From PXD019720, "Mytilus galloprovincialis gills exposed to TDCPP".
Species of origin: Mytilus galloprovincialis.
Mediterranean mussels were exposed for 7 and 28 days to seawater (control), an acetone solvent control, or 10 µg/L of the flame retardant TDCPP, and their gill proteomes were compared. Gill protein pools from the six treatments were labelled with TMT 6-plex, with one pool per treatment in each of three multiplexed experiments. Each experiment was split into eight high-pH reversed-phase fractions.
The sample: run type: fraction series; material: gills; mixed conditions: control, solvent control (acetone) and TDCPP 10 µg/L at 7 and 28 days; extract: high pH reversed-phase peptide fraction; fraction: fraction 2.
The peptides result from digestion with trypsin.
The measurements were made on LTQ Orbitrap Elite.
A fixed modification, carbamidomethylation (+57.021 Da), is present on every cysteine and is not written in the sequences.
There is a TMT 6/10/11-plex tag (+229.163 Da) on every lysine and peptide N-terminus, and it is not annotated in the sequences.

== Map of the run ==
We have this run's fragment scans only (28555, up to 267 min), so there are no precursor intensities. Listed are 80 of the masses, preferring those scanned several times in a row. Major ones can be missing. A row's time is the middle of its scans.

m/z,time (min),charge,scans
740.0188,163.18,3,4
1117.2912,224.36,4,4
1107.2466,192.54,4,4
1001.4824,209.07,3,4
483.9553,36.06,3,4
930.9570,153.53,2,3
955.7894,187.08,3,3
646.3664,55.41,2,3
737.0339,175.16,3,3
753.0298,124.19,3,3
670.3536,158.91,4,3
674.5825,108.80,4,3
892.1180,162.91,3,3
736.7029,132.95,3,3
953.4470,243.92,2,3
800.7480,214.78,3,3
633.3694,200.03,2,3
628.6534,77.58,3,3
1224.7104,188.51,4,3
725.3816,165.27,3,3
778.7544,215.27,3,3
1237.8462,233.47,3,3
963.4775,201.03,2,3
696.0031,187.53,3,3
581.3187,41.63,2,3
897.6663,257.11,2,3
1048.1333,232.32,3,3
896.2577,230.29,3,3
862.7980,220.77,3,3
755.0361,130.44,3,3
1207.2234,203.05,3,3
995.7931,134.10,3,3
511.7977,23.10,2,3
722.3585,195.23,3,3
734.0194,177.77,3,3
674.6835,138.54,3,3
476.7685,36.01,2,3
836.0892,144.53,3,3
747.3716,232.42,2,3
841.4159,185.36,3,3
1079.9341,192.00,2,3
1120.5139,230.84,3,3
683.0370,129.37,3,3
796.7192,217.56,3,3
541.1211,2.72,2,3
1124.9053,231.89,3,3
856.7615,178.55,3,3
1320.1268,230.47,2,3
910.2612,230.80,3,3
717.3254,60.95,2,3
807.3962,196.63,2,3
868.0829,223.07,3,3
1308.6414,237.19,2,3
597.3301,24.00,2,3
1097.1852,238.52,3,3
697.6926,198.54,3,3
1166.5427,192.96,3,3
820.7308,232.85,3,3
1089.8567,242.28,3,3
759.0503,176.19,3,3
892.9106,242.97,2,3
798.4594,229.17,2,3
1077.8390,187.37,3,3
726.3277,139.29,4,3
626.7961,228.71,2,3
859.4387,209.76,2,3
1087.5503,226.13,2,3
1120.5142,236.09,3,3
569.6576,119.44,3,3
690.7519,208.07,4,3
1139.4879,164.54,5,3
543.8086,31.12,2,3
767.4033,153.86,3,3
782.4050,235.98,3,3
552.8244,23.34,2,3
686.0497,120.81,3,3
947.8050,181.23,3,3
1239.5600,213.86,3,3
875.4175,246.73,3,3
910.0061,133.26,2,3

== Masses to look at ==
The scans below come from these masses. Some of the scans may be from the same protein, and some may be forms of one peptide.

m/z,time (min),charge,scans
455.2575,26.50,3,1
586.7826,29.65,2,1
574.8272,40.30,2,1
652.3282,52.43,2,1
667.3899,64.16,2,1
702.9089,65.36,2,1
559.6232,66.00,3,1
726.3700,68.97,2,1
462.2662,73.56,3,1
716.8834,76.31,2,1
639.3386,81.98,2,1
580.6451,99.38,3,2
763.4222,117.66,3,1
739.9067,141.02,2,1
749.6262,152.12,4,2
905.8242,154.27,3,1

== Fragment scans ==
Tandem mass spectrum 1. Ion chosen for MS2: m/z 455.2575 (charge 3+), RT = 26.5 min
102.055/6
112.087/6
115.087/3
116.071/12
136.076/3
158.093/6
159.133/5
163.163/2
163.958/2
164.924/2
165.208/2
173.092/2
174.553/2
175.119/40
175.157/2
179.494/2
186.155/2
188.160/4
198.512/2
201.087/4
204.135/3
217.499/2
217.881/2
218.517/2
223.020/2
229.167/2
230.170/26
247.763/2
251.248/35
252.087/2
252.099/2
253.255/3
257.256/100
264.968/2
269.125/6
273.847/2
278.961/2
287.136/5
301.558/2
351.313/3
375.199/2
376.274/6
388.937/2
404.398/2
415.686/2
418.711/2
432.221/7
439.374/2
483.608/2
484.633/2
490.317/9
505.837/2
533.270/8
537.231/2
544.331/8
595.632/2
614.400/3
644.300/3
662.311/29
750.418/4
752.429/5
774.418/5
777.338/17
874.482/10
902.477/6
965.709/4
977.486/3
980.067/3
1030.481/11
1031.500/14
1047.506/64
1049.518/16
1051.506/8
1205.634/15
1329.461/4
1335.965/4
Plausible peptides: {"KDETGAER": 0.99}
Peak assignments:
175.119 y1
375.199 y3
432.221 y4
533.270 y5
662.311 y6
777.338 y7
158.093 y1-NH3
287.136 y2-NH3
644.300 y6-H2O
102.055 immonium E
112.087 immonium R-NH3
230.170 intact tag

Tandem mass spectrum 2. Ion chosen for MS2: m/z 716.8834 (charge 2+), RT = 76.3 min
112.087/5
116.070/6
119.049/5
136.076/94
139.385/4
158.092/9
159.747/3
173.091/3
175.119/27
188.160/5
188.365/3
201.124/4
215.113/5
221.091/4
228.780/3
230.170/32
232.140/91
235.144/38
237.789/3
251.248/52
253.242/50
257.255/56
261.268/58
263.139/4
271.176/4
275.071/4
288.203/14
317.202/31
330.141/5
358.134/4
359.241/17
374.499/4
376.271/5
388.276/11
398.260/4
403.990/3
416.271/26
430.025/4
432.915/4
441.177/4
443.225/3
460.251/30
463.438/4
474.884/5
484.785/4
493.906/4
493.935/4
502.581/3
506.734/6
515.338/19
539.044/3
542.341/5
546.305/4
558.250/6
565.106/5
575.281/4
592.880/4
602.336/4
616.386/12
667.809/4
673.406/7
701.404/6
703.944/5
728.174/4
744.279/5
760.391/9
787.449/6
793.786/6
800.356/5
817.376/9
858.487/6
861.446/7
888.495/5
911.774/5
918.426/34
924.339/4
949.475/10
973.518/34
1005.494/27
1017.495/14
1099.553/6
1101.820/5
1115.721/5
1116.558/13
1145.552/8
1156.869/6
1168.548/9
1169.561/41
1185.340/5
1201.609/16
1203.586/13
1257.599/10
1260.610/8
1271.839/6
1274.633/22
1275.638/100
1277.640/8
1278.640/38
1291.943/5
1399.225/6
Plausible peptides: {"SVVTGGGADIDGR": 0.99}
Peak assignments:
175.119 y1
232.140 y2
460.251 y4
575.281 y5
817.376 y9
918.426 y10
1017.495 y11
1116.558 y12
317.202 b1
416.271 b2
515.338 b3
616.386 b4
673.406 b5
787.449 b7
858.487 b8
973.518 b9
158.092 y1-NH3
215.113 y2-NH3
330.141 y3-NH3
443.225 y4-NH3
558.250 y5-NH3
800.356 y9-NH3
398.260 b2-H2O
388.276 a2
112.087 immonium R-NH3
230.170 intact tag

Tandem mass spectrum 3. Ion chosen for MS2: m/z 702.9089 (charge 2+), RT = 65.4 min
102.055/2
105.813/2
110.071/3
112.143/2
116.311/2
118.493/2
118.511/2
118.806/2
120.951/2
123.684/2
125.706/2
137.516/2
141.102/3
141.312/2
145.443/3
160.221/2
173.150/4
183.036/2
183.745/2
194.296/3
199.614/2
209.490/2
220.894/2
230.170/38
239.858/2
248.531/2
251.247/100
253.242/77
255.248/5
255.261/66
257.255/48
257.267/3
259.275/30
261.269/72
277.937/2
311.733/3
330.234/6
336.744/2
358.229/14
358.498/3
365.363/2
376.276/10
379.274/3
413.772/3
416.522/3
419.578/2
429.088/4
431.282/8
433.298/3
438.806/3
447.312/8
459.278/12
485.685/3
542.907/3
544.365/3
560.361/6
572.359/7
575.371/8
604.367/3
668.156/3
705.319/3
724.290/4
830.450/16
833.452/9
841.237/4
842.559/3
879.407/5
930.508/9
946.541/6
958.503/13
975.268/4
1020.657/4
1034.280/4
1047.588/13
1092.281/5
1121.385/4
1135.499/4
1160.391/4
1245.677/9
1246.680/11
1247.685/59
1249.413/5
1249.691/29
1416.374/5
Plausible peptides: {"QTLEEQAK": 0.95}
Peak assignments:
376.276 y1
447.312 y2
575.371 y3
833.452 y5
946.541 y6
1047.588 y7
358.229 b1
459.278 b2
572.359 b3
830.450 b5
958.503 b6
330.234 a1
431.282 a2
544.365 a3
930.508 a6
102.055 immonium E
230.170 intact tag

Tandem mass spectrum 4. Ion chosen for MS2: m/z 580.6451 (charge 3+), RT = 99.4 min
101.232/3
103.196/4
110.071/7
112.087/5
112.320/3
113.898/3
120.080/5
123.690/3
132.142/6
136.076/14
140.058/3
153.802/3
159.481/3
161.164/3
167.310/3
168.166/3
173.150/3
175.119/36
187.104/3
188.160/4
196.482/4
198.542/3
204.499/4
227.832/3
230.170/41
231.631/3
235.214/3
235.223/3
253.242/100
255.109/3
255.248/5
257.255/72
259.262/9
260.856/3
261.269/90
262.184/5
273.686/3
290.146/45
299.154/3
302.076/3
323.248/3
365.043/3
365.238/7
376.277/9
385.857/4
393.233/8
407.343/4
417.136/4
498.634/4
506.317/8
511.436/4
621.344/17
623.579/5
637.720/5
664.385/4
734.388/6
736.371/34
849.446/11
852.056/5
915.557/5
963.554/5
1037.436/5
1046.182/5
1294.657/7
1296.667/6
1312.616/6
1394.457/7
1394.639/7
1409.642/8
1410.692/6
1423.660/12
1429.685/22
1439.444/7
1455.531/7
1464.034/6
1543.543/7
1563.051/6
Plausible peptides: {"YIDDLEKDDR": 0.90}
Peak assignments:
175.119 y1
290.146 y2
393.233 b1
506.317 b2
621.344 b3
736.371 b4
849.446 b5
365.238 a1
112.087 immonium R-NH3
136.076 immonium Y
230.170 intact tag

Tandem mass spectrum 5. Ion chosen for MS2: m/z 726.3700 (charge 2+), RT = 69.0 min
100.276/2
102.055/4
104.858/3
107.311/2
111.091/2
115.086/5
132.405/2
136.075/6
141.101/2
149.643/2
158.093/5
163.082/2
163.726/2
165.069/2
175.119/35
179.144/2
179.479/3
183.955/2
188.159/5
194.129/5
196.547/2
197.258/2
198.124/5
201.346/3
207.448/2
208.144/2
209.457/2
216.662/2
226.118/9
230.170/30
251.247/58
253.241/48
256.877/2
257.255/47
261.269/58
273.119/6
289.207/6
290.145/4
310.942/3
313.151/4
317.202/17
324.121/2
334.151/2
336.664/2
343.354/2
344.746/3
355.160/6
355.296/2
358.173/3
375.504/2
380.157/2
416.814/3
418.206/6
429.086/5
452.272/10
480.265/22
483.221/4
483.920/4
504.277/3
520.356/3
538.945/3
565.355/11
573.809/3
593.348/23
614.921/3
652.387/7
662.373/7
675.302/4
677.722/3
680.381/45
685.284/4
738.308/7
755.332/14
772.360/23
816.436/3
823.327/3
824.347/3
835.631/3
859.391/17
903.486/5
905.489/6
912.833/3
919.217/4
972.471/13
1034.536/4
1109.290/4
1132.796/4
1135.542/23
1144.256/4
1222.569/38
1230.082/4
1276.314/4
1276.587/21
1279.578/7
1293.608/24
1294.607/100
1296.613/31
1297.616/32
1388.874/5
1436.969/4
Plausible peptides: {"SYLSPQEQDR": 0.99}
Peak assignments:
175.119 y1
290.145 y2
418.206 y3
675.302 y5
772.360 y6
859.391 y7
972.471 y8
1135.542 y9
317.202 b1
480.265 b2
593.348 b3
680.381 b4
905.489 b6
1034.536 b7
158.093 y1-NH3
273.119 y2-NH3
755.332 y6-NH3
662.373 b4-H2O
289.207 a1
452.272 a2
565.355 a3
652.387 a4
313.151 internal-SPQ
355.160 internal-PQE
483.221 internal-PQEQ
102.055 immonium E
136.075 immonium Y
230.170 intact tag

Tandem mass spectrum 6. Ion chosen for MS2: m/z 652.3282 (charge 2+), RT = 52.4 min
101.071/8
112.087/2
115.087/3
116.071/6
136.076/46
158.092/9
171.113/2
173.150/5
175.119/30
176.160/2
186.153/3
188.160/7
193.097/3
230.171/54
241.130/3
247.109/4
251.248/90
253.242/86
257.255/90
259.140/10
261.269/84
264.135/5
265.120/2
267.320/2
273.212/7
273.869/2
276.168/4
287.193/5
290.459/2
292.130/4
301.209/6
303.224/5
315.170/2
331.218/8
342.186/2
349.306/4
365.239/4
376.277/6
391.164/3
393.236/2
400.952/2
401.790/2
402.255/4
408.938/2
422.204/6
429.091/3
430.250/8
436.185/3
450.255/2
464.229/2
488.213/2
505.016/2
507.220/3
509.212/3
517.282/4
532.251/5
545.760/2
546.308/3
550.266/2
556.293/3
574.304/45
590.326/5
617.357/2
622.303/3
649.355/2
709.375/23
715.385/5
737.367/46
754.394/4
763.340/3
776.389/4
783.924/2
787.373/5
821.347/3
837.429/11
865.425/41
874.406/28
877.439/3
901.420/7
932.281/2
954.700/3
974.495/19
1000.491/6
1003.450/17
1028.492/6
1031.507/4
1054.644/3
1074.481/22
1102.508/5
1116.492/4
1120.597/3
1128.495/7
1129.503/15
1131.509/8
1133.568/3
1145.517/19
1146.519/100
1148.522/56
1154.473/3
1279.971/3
Plausible peptides: {"AESGYQYTR": 0.99}
Peak assignments:
175.119 y1
276.168 y2
787.373 y6
874.406 y7
1003.450 y8
301.209 b1
430.250 b2
517.282 b3
574.304 b4
737.367 b5
865.425 b6
1028.492 b7
158.092 y1-NH3
259.140 y2-NH3
422.204 y3-NH3
550.266 y4-NH3
556.293 b4-H2O
273.212 a1
402.255 a2
546.308 a4
709.375 a5
837.429 a6
1000.491 a7
436.185 internal-SGYQ
101.071 immonium Q
112.087 immonium R-NH3
136.076 immonium Y
230.171 intact tag

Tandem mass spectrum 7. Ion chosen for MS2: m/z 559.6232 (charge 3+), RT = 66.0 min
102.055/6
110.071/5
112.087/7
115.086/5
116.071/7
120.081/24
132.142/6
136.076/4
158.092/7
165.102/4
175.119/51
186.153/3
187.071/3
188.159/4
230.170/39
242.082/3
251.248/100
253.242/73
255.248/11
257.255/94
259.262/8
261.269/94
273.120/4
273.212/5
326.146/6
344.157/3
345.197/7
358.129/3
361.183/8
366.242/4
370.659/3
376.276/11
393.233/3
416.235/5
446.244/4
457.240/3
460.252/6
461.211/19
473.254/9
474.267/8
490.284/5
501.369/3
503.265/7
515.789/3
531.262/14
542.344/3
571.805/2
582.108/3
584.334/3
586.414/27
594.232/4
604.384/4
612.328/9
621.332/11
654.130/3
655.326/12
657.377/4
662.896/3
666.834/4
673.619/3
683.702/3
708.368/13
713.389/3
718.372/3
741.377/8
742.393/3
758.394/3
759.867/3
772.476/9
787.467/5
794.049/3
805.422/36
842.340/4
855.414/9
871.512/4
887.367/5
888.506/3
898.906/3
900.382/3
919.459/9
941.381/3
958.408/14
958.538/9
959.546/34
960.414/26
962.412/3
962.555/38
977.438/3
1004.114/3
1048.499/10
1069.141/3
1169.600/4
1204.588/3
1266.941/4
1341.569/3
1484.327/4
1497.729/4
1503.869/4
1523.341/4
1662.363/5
Plausible peptides: {"DAGRENPSFIGER": 0.99}
Peak assignments:
175.119 y1
361.183 y3
474.267 y4
621.332 y5
708.368 y6
805.422 y7
919.459 y8
1048.499 y9
1204.588 y10
666.834 y12++
345.197 b1
416.235 b2
473.254 b3
758.394 b5
158.092 y1-NH3
344.157 y3-NH3
457.240 y4-NH3
612.328 b4-NH3
741.377 b5-NH3
855.414 b6-NH3
102.055 immonium E
112.087 immonium R-NH3
120.081 immonium F
230.170 intact tag

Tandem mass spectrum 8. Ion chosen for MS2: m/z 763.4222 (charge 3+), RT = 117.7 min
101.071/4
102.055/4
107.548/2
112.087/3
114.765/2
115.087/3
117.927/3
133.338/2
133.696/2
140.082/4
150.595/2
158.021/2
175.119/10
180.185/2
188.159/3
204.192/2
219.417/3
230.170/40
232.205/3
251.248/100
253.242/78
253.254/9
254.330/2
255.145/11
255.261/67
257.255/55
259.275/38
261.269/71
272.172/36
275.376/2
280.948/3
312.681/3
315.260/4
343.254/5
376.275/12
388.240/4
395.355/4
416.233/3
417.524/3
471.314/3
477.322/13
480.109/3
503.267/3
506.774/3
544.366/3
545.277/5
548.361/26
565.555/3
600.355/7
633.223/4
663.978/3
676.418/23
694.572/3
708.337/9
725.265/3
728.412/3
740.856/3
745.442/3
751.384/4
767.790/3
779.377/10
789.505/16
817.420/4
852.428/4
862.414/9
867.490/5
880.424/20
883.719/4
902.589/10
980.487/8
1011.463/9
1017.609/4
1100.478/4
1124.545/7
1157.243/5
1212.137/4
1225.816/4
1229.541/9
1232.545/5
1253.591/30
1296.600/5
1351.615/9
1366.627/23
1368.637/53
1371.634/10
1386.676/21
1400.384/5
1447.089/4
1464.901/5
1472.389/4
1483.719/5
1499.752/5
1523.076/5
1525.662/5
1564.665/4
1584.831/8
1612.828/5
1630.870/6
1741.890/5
Plausible peptides: {"LQEQREEEDILQATK": 0.99}
Peak assignments:
376.275 y1
477.322 y2
548.361 y3
676.418 y4
789.505 y5
902.589 y6
1017.609 y7
343.254 b1
471.314 b2
600.355 b3
728.412 b4
1386.676 b9
1499.752 b10
1612.828 b11
867.490 b5-NH3
315.260 a1
101.071 immonium Q
102.055 immonium E
112.087 immonium R-NH3
230.170 intact tag

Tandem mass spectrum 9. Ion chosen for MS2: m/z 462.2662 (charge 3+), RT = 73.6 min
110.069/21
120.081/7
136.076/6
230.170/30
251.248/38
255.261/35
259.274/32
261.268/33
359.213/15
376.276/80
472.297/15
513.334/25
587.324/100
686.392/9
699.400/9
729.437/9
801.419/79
Plausible peptides: {"ELDVDAHK": 0.99}
Peak assignments:
376.276 y1
513.334 y2
699.400 y4
359.213 b1
472.297 b2
587.324 b3
686.392 b4
801.419 b5
110.069 immonium H
230.170 intact tag

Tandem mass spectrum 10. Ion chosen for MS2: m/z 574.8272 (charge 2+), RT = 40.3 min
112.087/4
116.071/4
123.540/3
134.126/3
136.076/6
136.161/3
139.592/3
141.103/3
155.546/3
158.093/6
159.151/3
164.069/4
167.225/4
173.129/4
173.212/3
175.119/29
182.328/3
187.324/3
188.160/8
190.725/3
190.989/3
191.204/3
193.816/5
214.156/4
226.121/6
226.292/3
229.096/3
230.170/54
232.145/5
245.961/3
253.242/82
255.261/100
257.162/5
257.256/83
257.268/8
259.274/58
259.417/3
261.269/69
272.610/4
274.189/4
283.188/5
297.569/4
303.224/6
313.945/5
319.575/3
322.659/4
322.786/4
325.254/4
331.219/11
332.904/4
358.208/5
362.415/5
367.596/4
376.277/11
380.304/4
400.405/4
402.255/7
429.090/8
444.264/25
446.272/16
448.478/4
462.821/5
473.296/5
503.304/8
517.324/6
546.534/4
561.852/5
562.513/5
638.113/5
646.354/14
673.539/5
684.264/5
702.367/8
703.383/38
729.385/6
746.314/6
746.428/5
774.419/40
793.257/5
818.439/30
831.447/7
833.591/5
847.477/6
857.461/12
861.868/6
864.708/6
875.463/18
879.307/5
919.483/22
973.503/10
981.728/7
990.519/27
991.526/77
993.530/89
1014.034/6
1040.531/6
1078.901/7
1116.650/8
Plausible peptides: {"TATAEATVR": 0.99}
Peak assignments:
175.119 y1
274.189 y2
446.272 y4
646.354 y6
818.439 y8
331.219 b1
402.255 b2
503.304 b3
703.383 b5
774.419 b6
875.463 b7
158.093 y1-NH3
257.162 y2-NH3
358.208 y3-NH3
729.385 y7-H2O
857.461 b7-H2O
303.224 a1
746.428 a6
847.477 a7
112.087 immonium R-NH3
230.170 intact tag

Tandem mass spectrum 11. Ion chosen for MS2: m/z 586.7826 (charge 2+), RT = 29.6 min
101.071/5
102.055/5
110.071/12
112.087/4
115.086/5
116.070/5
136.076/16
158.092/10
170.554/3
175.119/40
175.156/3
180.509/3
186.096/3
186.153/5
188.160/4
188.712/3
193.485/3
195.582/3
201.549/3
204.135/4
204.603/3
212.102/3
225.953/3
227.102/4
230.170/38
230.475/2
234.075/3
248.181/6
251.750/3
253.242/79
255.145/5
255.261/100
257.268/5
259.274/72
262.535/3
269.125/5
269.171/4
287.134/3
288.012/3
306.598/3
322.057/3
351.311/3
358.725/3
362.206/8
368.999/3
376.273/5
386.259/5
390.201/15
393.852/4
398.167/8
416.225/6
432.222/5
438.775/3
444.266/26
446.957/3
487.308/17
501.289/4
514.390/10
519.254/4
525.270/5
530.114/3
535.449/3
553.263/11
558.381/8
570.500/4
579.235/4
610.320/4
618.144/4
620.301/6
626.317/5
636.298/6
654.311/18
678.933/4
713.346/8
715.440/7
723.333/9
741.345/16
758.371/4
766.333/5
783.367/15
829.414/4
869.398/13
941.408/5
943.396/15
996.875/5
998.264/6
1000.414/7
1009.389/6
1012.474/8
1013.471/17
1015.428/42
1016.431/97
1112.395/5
Plausible peptides: {"CYTSQER": 0.99}
Peak assignments:
175.119 y1
432.222 y3
519.254 y4
620.301 y5
783.367 y6
390.201 b1
553.263 b2
654.311 b3
741.345 b4
869.398 b5
158.092 y1-NH3
287.134 y2-NH3
766.333 y6-NH3
636.298 b3-H2O
723.333 b4-H2O
362.206 a1
525.270 a2
626.317 a3
713.346 a4
101.071 immonium Q
102.055 immonium E
112.087 immonium R-NH3
136.076 immonium Y
230.170 intact tag

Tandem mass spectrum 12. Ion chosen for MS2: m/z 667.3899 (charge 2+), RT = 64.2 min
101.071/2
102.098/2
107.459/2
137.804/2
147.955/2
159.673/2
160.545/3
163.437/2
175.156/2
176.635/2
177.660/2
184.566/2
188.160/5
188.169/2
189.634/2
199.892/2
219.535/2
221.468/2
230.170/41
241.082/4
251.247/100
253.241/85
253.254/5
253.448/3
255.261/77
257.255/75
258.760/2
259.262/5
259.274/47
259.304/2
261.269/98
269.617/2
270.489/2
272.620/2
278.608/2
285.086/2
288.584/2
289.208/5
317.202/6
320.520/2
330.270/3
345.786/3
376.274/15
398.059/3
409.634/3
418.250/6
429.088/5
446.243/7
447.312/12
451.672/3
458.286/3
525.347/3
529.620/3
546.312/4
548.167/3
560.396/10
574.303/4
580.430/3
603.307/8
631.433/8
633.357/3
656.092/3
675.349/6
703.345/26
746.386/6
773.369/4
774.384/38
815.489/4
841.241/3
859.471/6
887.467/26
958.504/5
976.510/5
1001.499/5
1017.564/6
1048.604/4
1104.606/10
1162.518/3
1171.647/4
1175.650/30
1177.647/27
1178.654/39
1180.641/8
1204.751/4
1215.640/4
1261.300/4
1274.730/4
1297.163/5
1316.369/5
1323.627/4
Plausible peptides: {"SEQEAIAK": 0.99}
Peak assignments:
376.274 y1
447.312 y2
560.396 y3
631.433 y4
317.202 b1
446.243 b2
574.303 b3
703.345 b4
774.384 b5
887.467 b6
958.504 b7
289.208 a1
418.250 a2
546.312 a3
675.349 a4
746.386 a5
859.471 a6
101.071 immonium Q
230.170 intact tag

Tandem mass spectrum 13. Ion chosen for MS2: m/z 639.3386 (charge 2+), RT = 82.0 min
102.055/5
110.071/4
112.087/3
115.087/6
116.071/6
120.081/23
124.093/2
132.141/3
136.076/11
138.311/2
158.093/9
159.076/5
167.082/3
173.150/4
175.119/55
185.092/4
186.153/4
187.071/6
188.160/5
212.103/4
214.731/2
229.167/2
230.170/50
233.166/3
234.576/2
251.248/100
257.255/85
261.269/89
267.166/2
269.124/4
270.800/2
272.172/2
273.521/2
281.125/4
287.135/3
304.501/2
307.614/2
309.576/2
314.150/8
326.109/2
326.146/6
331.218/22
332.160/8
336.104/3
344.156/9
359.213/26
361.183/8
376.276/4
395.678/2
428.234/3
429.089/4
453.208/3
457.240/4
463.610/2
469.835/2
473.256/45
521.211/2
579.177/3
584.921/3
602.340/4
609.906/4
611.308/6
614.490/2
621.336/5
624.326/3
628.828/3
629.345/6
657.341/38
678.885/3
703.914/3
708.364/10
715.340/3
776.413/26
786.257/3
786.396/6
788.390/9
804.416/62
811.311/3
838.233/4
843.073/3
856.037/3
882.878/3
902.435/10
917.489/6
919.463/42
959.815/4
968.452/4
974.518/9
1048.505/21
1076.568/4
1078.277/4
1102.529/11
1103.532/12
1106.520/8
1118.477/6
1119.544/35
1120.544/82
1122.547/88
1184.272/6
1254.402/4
Against scan 7, this peptide measures about 399.19 Da lighter. The peaks in common include that scan's y1, y3, y5, y6 and y8. Shifted by that mass: scan 7's b5 to 359.213 (b1 here).
Plausible peptides: {"ENPSFIGER": 0.99}
Peak assignments:
175.119 y1
361.183 y3
621.336 y5
708.364 y6
919.463 y8
359.213 b1
473.256 b2
657.341 b4
804.416 b5
917.489 b6
974.518 b7
158.093 y1-NH3
287.135 y2-NH3
344.156 y3-NH3
457.240 y4-NH3
788.390 y7-NH3
902.435 y8-NH3
786.396 b5-H2O
331.218 a1
629.345 a4
776.413 a5
314.150 internal-PSF-H2O
332.160 internal-PSF
102.055 immonium E
112.087 immonium R-NH3
120.081 immonium F
230.170 intact tag

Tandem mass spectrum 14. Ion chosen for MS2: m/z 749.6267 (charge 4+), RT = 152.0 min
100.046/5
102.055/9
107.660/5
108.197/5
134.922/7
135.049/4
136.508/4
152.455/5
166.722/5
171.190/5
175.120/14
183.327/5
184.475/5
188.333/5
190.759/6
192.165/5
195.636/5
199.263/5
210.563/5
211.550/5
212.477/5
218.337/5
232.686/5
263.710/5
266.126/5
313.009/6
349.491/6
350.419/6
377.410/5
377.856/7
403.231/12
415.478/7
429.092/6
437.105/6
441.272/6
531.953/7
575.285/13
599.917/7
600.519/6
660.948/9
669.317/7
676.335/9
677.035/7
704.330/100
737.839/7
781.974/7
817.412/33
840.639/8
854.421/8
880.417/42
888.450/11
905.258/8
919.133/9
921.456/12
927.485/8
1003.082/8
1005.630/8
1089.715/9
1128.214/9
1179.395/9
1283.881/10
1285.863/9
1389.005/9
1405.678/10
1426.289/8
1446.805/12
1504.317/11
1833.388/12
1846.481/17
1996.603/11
Plausible peptides: {"SEEEIATEAGVDLASLRDPQHDLDR": 0.90}
Peak assignments:
175.120 y1
403.231 y3
880.417 y7
676.335 y11++
575.285 b3
704.330 b4
817.412 b5
888.450 b6
1405.678 y12-NH3
102.055 immonium E

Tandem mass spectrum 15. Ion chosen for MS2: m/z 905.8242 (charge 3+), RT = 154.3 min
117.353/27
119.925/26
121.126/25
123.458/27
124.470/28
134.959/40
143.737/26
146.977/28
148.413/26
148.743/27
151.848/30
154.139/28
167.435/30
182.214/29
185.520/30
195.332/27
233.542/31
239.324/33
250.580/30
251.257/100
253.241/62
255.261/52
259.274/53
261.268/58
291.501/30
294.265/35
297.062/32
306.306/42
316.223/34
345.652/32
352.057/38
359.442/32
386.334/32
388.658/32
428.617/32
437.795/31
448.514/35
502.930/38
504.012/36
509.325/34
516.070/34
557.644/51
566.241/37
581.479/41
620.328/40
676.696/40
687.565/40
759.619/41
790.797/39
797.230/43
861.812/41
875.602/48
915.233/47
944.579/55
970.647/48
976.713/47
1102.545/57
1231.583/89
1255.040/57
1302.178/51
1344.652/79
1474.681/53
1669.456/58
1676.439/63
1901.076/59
Plausible peptides: {"EKVELENALEQEQESLVNR": 0.60}
Peak assignments:
1102.545 y9
1231.583 y10
1344.652 y11
944.579 b4

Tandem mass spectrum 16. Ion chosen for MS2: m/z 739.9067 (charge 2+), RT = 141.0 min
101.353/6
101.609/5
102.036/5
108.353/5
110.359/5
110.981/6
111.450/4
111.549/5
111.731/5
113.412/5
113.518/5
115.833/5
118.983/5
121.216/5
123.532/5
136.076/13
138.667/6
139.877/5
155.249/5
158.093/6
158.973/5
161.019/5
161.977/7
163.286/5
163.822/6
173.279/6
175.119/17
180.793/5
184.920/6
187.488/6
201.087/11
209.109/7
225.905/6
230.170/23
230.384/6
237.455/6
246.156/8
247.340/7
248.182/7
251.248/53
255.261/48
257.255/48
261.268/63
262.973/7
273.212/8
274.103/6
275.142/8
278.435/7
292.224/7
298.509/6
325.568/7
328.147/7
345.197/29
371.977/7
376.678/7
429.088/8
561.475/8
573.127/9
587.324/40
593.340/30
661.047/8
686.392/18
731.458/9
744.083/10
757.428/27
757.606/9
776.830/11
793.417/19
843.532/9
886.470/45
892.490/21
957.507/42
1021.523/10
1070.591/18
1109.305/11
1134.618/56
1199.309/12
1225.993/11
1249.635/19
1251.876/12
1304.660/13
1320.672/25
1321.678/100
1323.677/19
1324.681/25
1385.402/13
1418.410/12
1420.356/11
Plausible peptides: {"DLEVAEAIYAR": 0.99}
Peak assignments:
175.119 y1
246.156 y2
593.340 y5
793.417 y7
892.490 y8
1021.523 y9
1134.618 y10
345.197 b1
587.324 b3
686.392 b4
757.428 b5
886.470 b6
957.507 b7
1070.591 b8
158.093 y1-NH3
136.076 immonium Y
230.170 intact tag

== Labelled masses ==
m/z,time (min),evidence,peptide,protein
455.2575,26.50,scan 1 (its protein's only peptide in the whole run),KDETGAER,Chitinase (A0A8B6E560) (rests on one peptide)
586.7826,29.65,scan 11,CYTSQER,C-type lectin domain-containing protein (A0A8B6HL76)
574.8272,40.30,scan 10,TATAEATVR,Mitochondrial proton/calcium exchanger protein (A0A8B6GYG8)
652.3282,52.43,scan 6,AESGYQYTR,Uncharacterized protein (A0A8B6BS24)
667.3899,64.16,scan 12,SEQEAIAK,Mitochondrial proton/calcium exchanger protein (A0A8B6GYG8)
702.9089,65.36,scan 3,QTLEEQAK,Uncharacterized protein (A0A8B6E764)
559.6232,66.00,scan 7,DAGRENPSFIGER,Transporter (A0A8B6HK91)
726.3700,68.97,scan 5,SYLSPQEQDR,Afadin (A0A8B6HJJ4)
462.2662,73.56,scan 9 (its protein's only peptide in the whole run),ELDVDAHK,FYVE-type domain-containing protein (A0A8B6FMB9) (rests on one peptide)
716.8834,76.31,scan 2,SVVTGGGADIDGR,Afadin (A0A8B6HJJ4)
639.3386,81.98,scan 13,ENPSFIGER,Transporter (A0A8B6HK91)
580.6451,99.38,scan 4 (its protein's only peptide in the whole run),YIDDLEKDDR,a variant or close relative of B box-type domain-containing protein (A0A8B6GRQ3) (rests on one peptide)
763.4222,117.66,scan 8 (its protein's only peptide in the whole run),LQEQREEEDILQATK,CCDC81 HU domain-containing protein (A0A8B6F1W6) (rests on one peptide)
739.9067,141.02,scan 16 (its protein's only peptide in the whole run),DLEVAEAIYAR,Myosin I (A0A8B6BF42) (rests on one peptide)
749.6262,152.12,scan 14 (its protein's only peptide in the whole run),SEEEIATEAGVDLASLRDPQHDLDR,Ubiquinol-cytochrome c reductase iron-sulfur subunit (A0A8B6CGQ6) (rests on one peptide)
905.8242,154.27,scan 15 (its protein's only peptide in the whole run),EKVELENALEQEQESLVNR (uncertain),"Coiled-coil domain-containing protein 6 (A0A8B6BTM7), if the peptide is right (rests on one peptide)"

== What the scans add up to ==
- Scans 2 and 5: 2 peptides of Afadin (MGAL_10B075849, A0A8B6HJJ4). These scans cover residues 67-79 and 785-794 of its 1234 residues.
- Scans 7 and 13: 2 peptides of Transporter (MGAL_10B032290, A0A8B6HK91). These scans cover residues 622-634 of its 635 residues.
- Scans 10 and 12: 2 peptides of Mitochondrial proton/calcium exchanger protein (MGAL_10B055056, A0A8B6GYG8). These scans cover residues 454-462 and 482-489 of its 791 residues.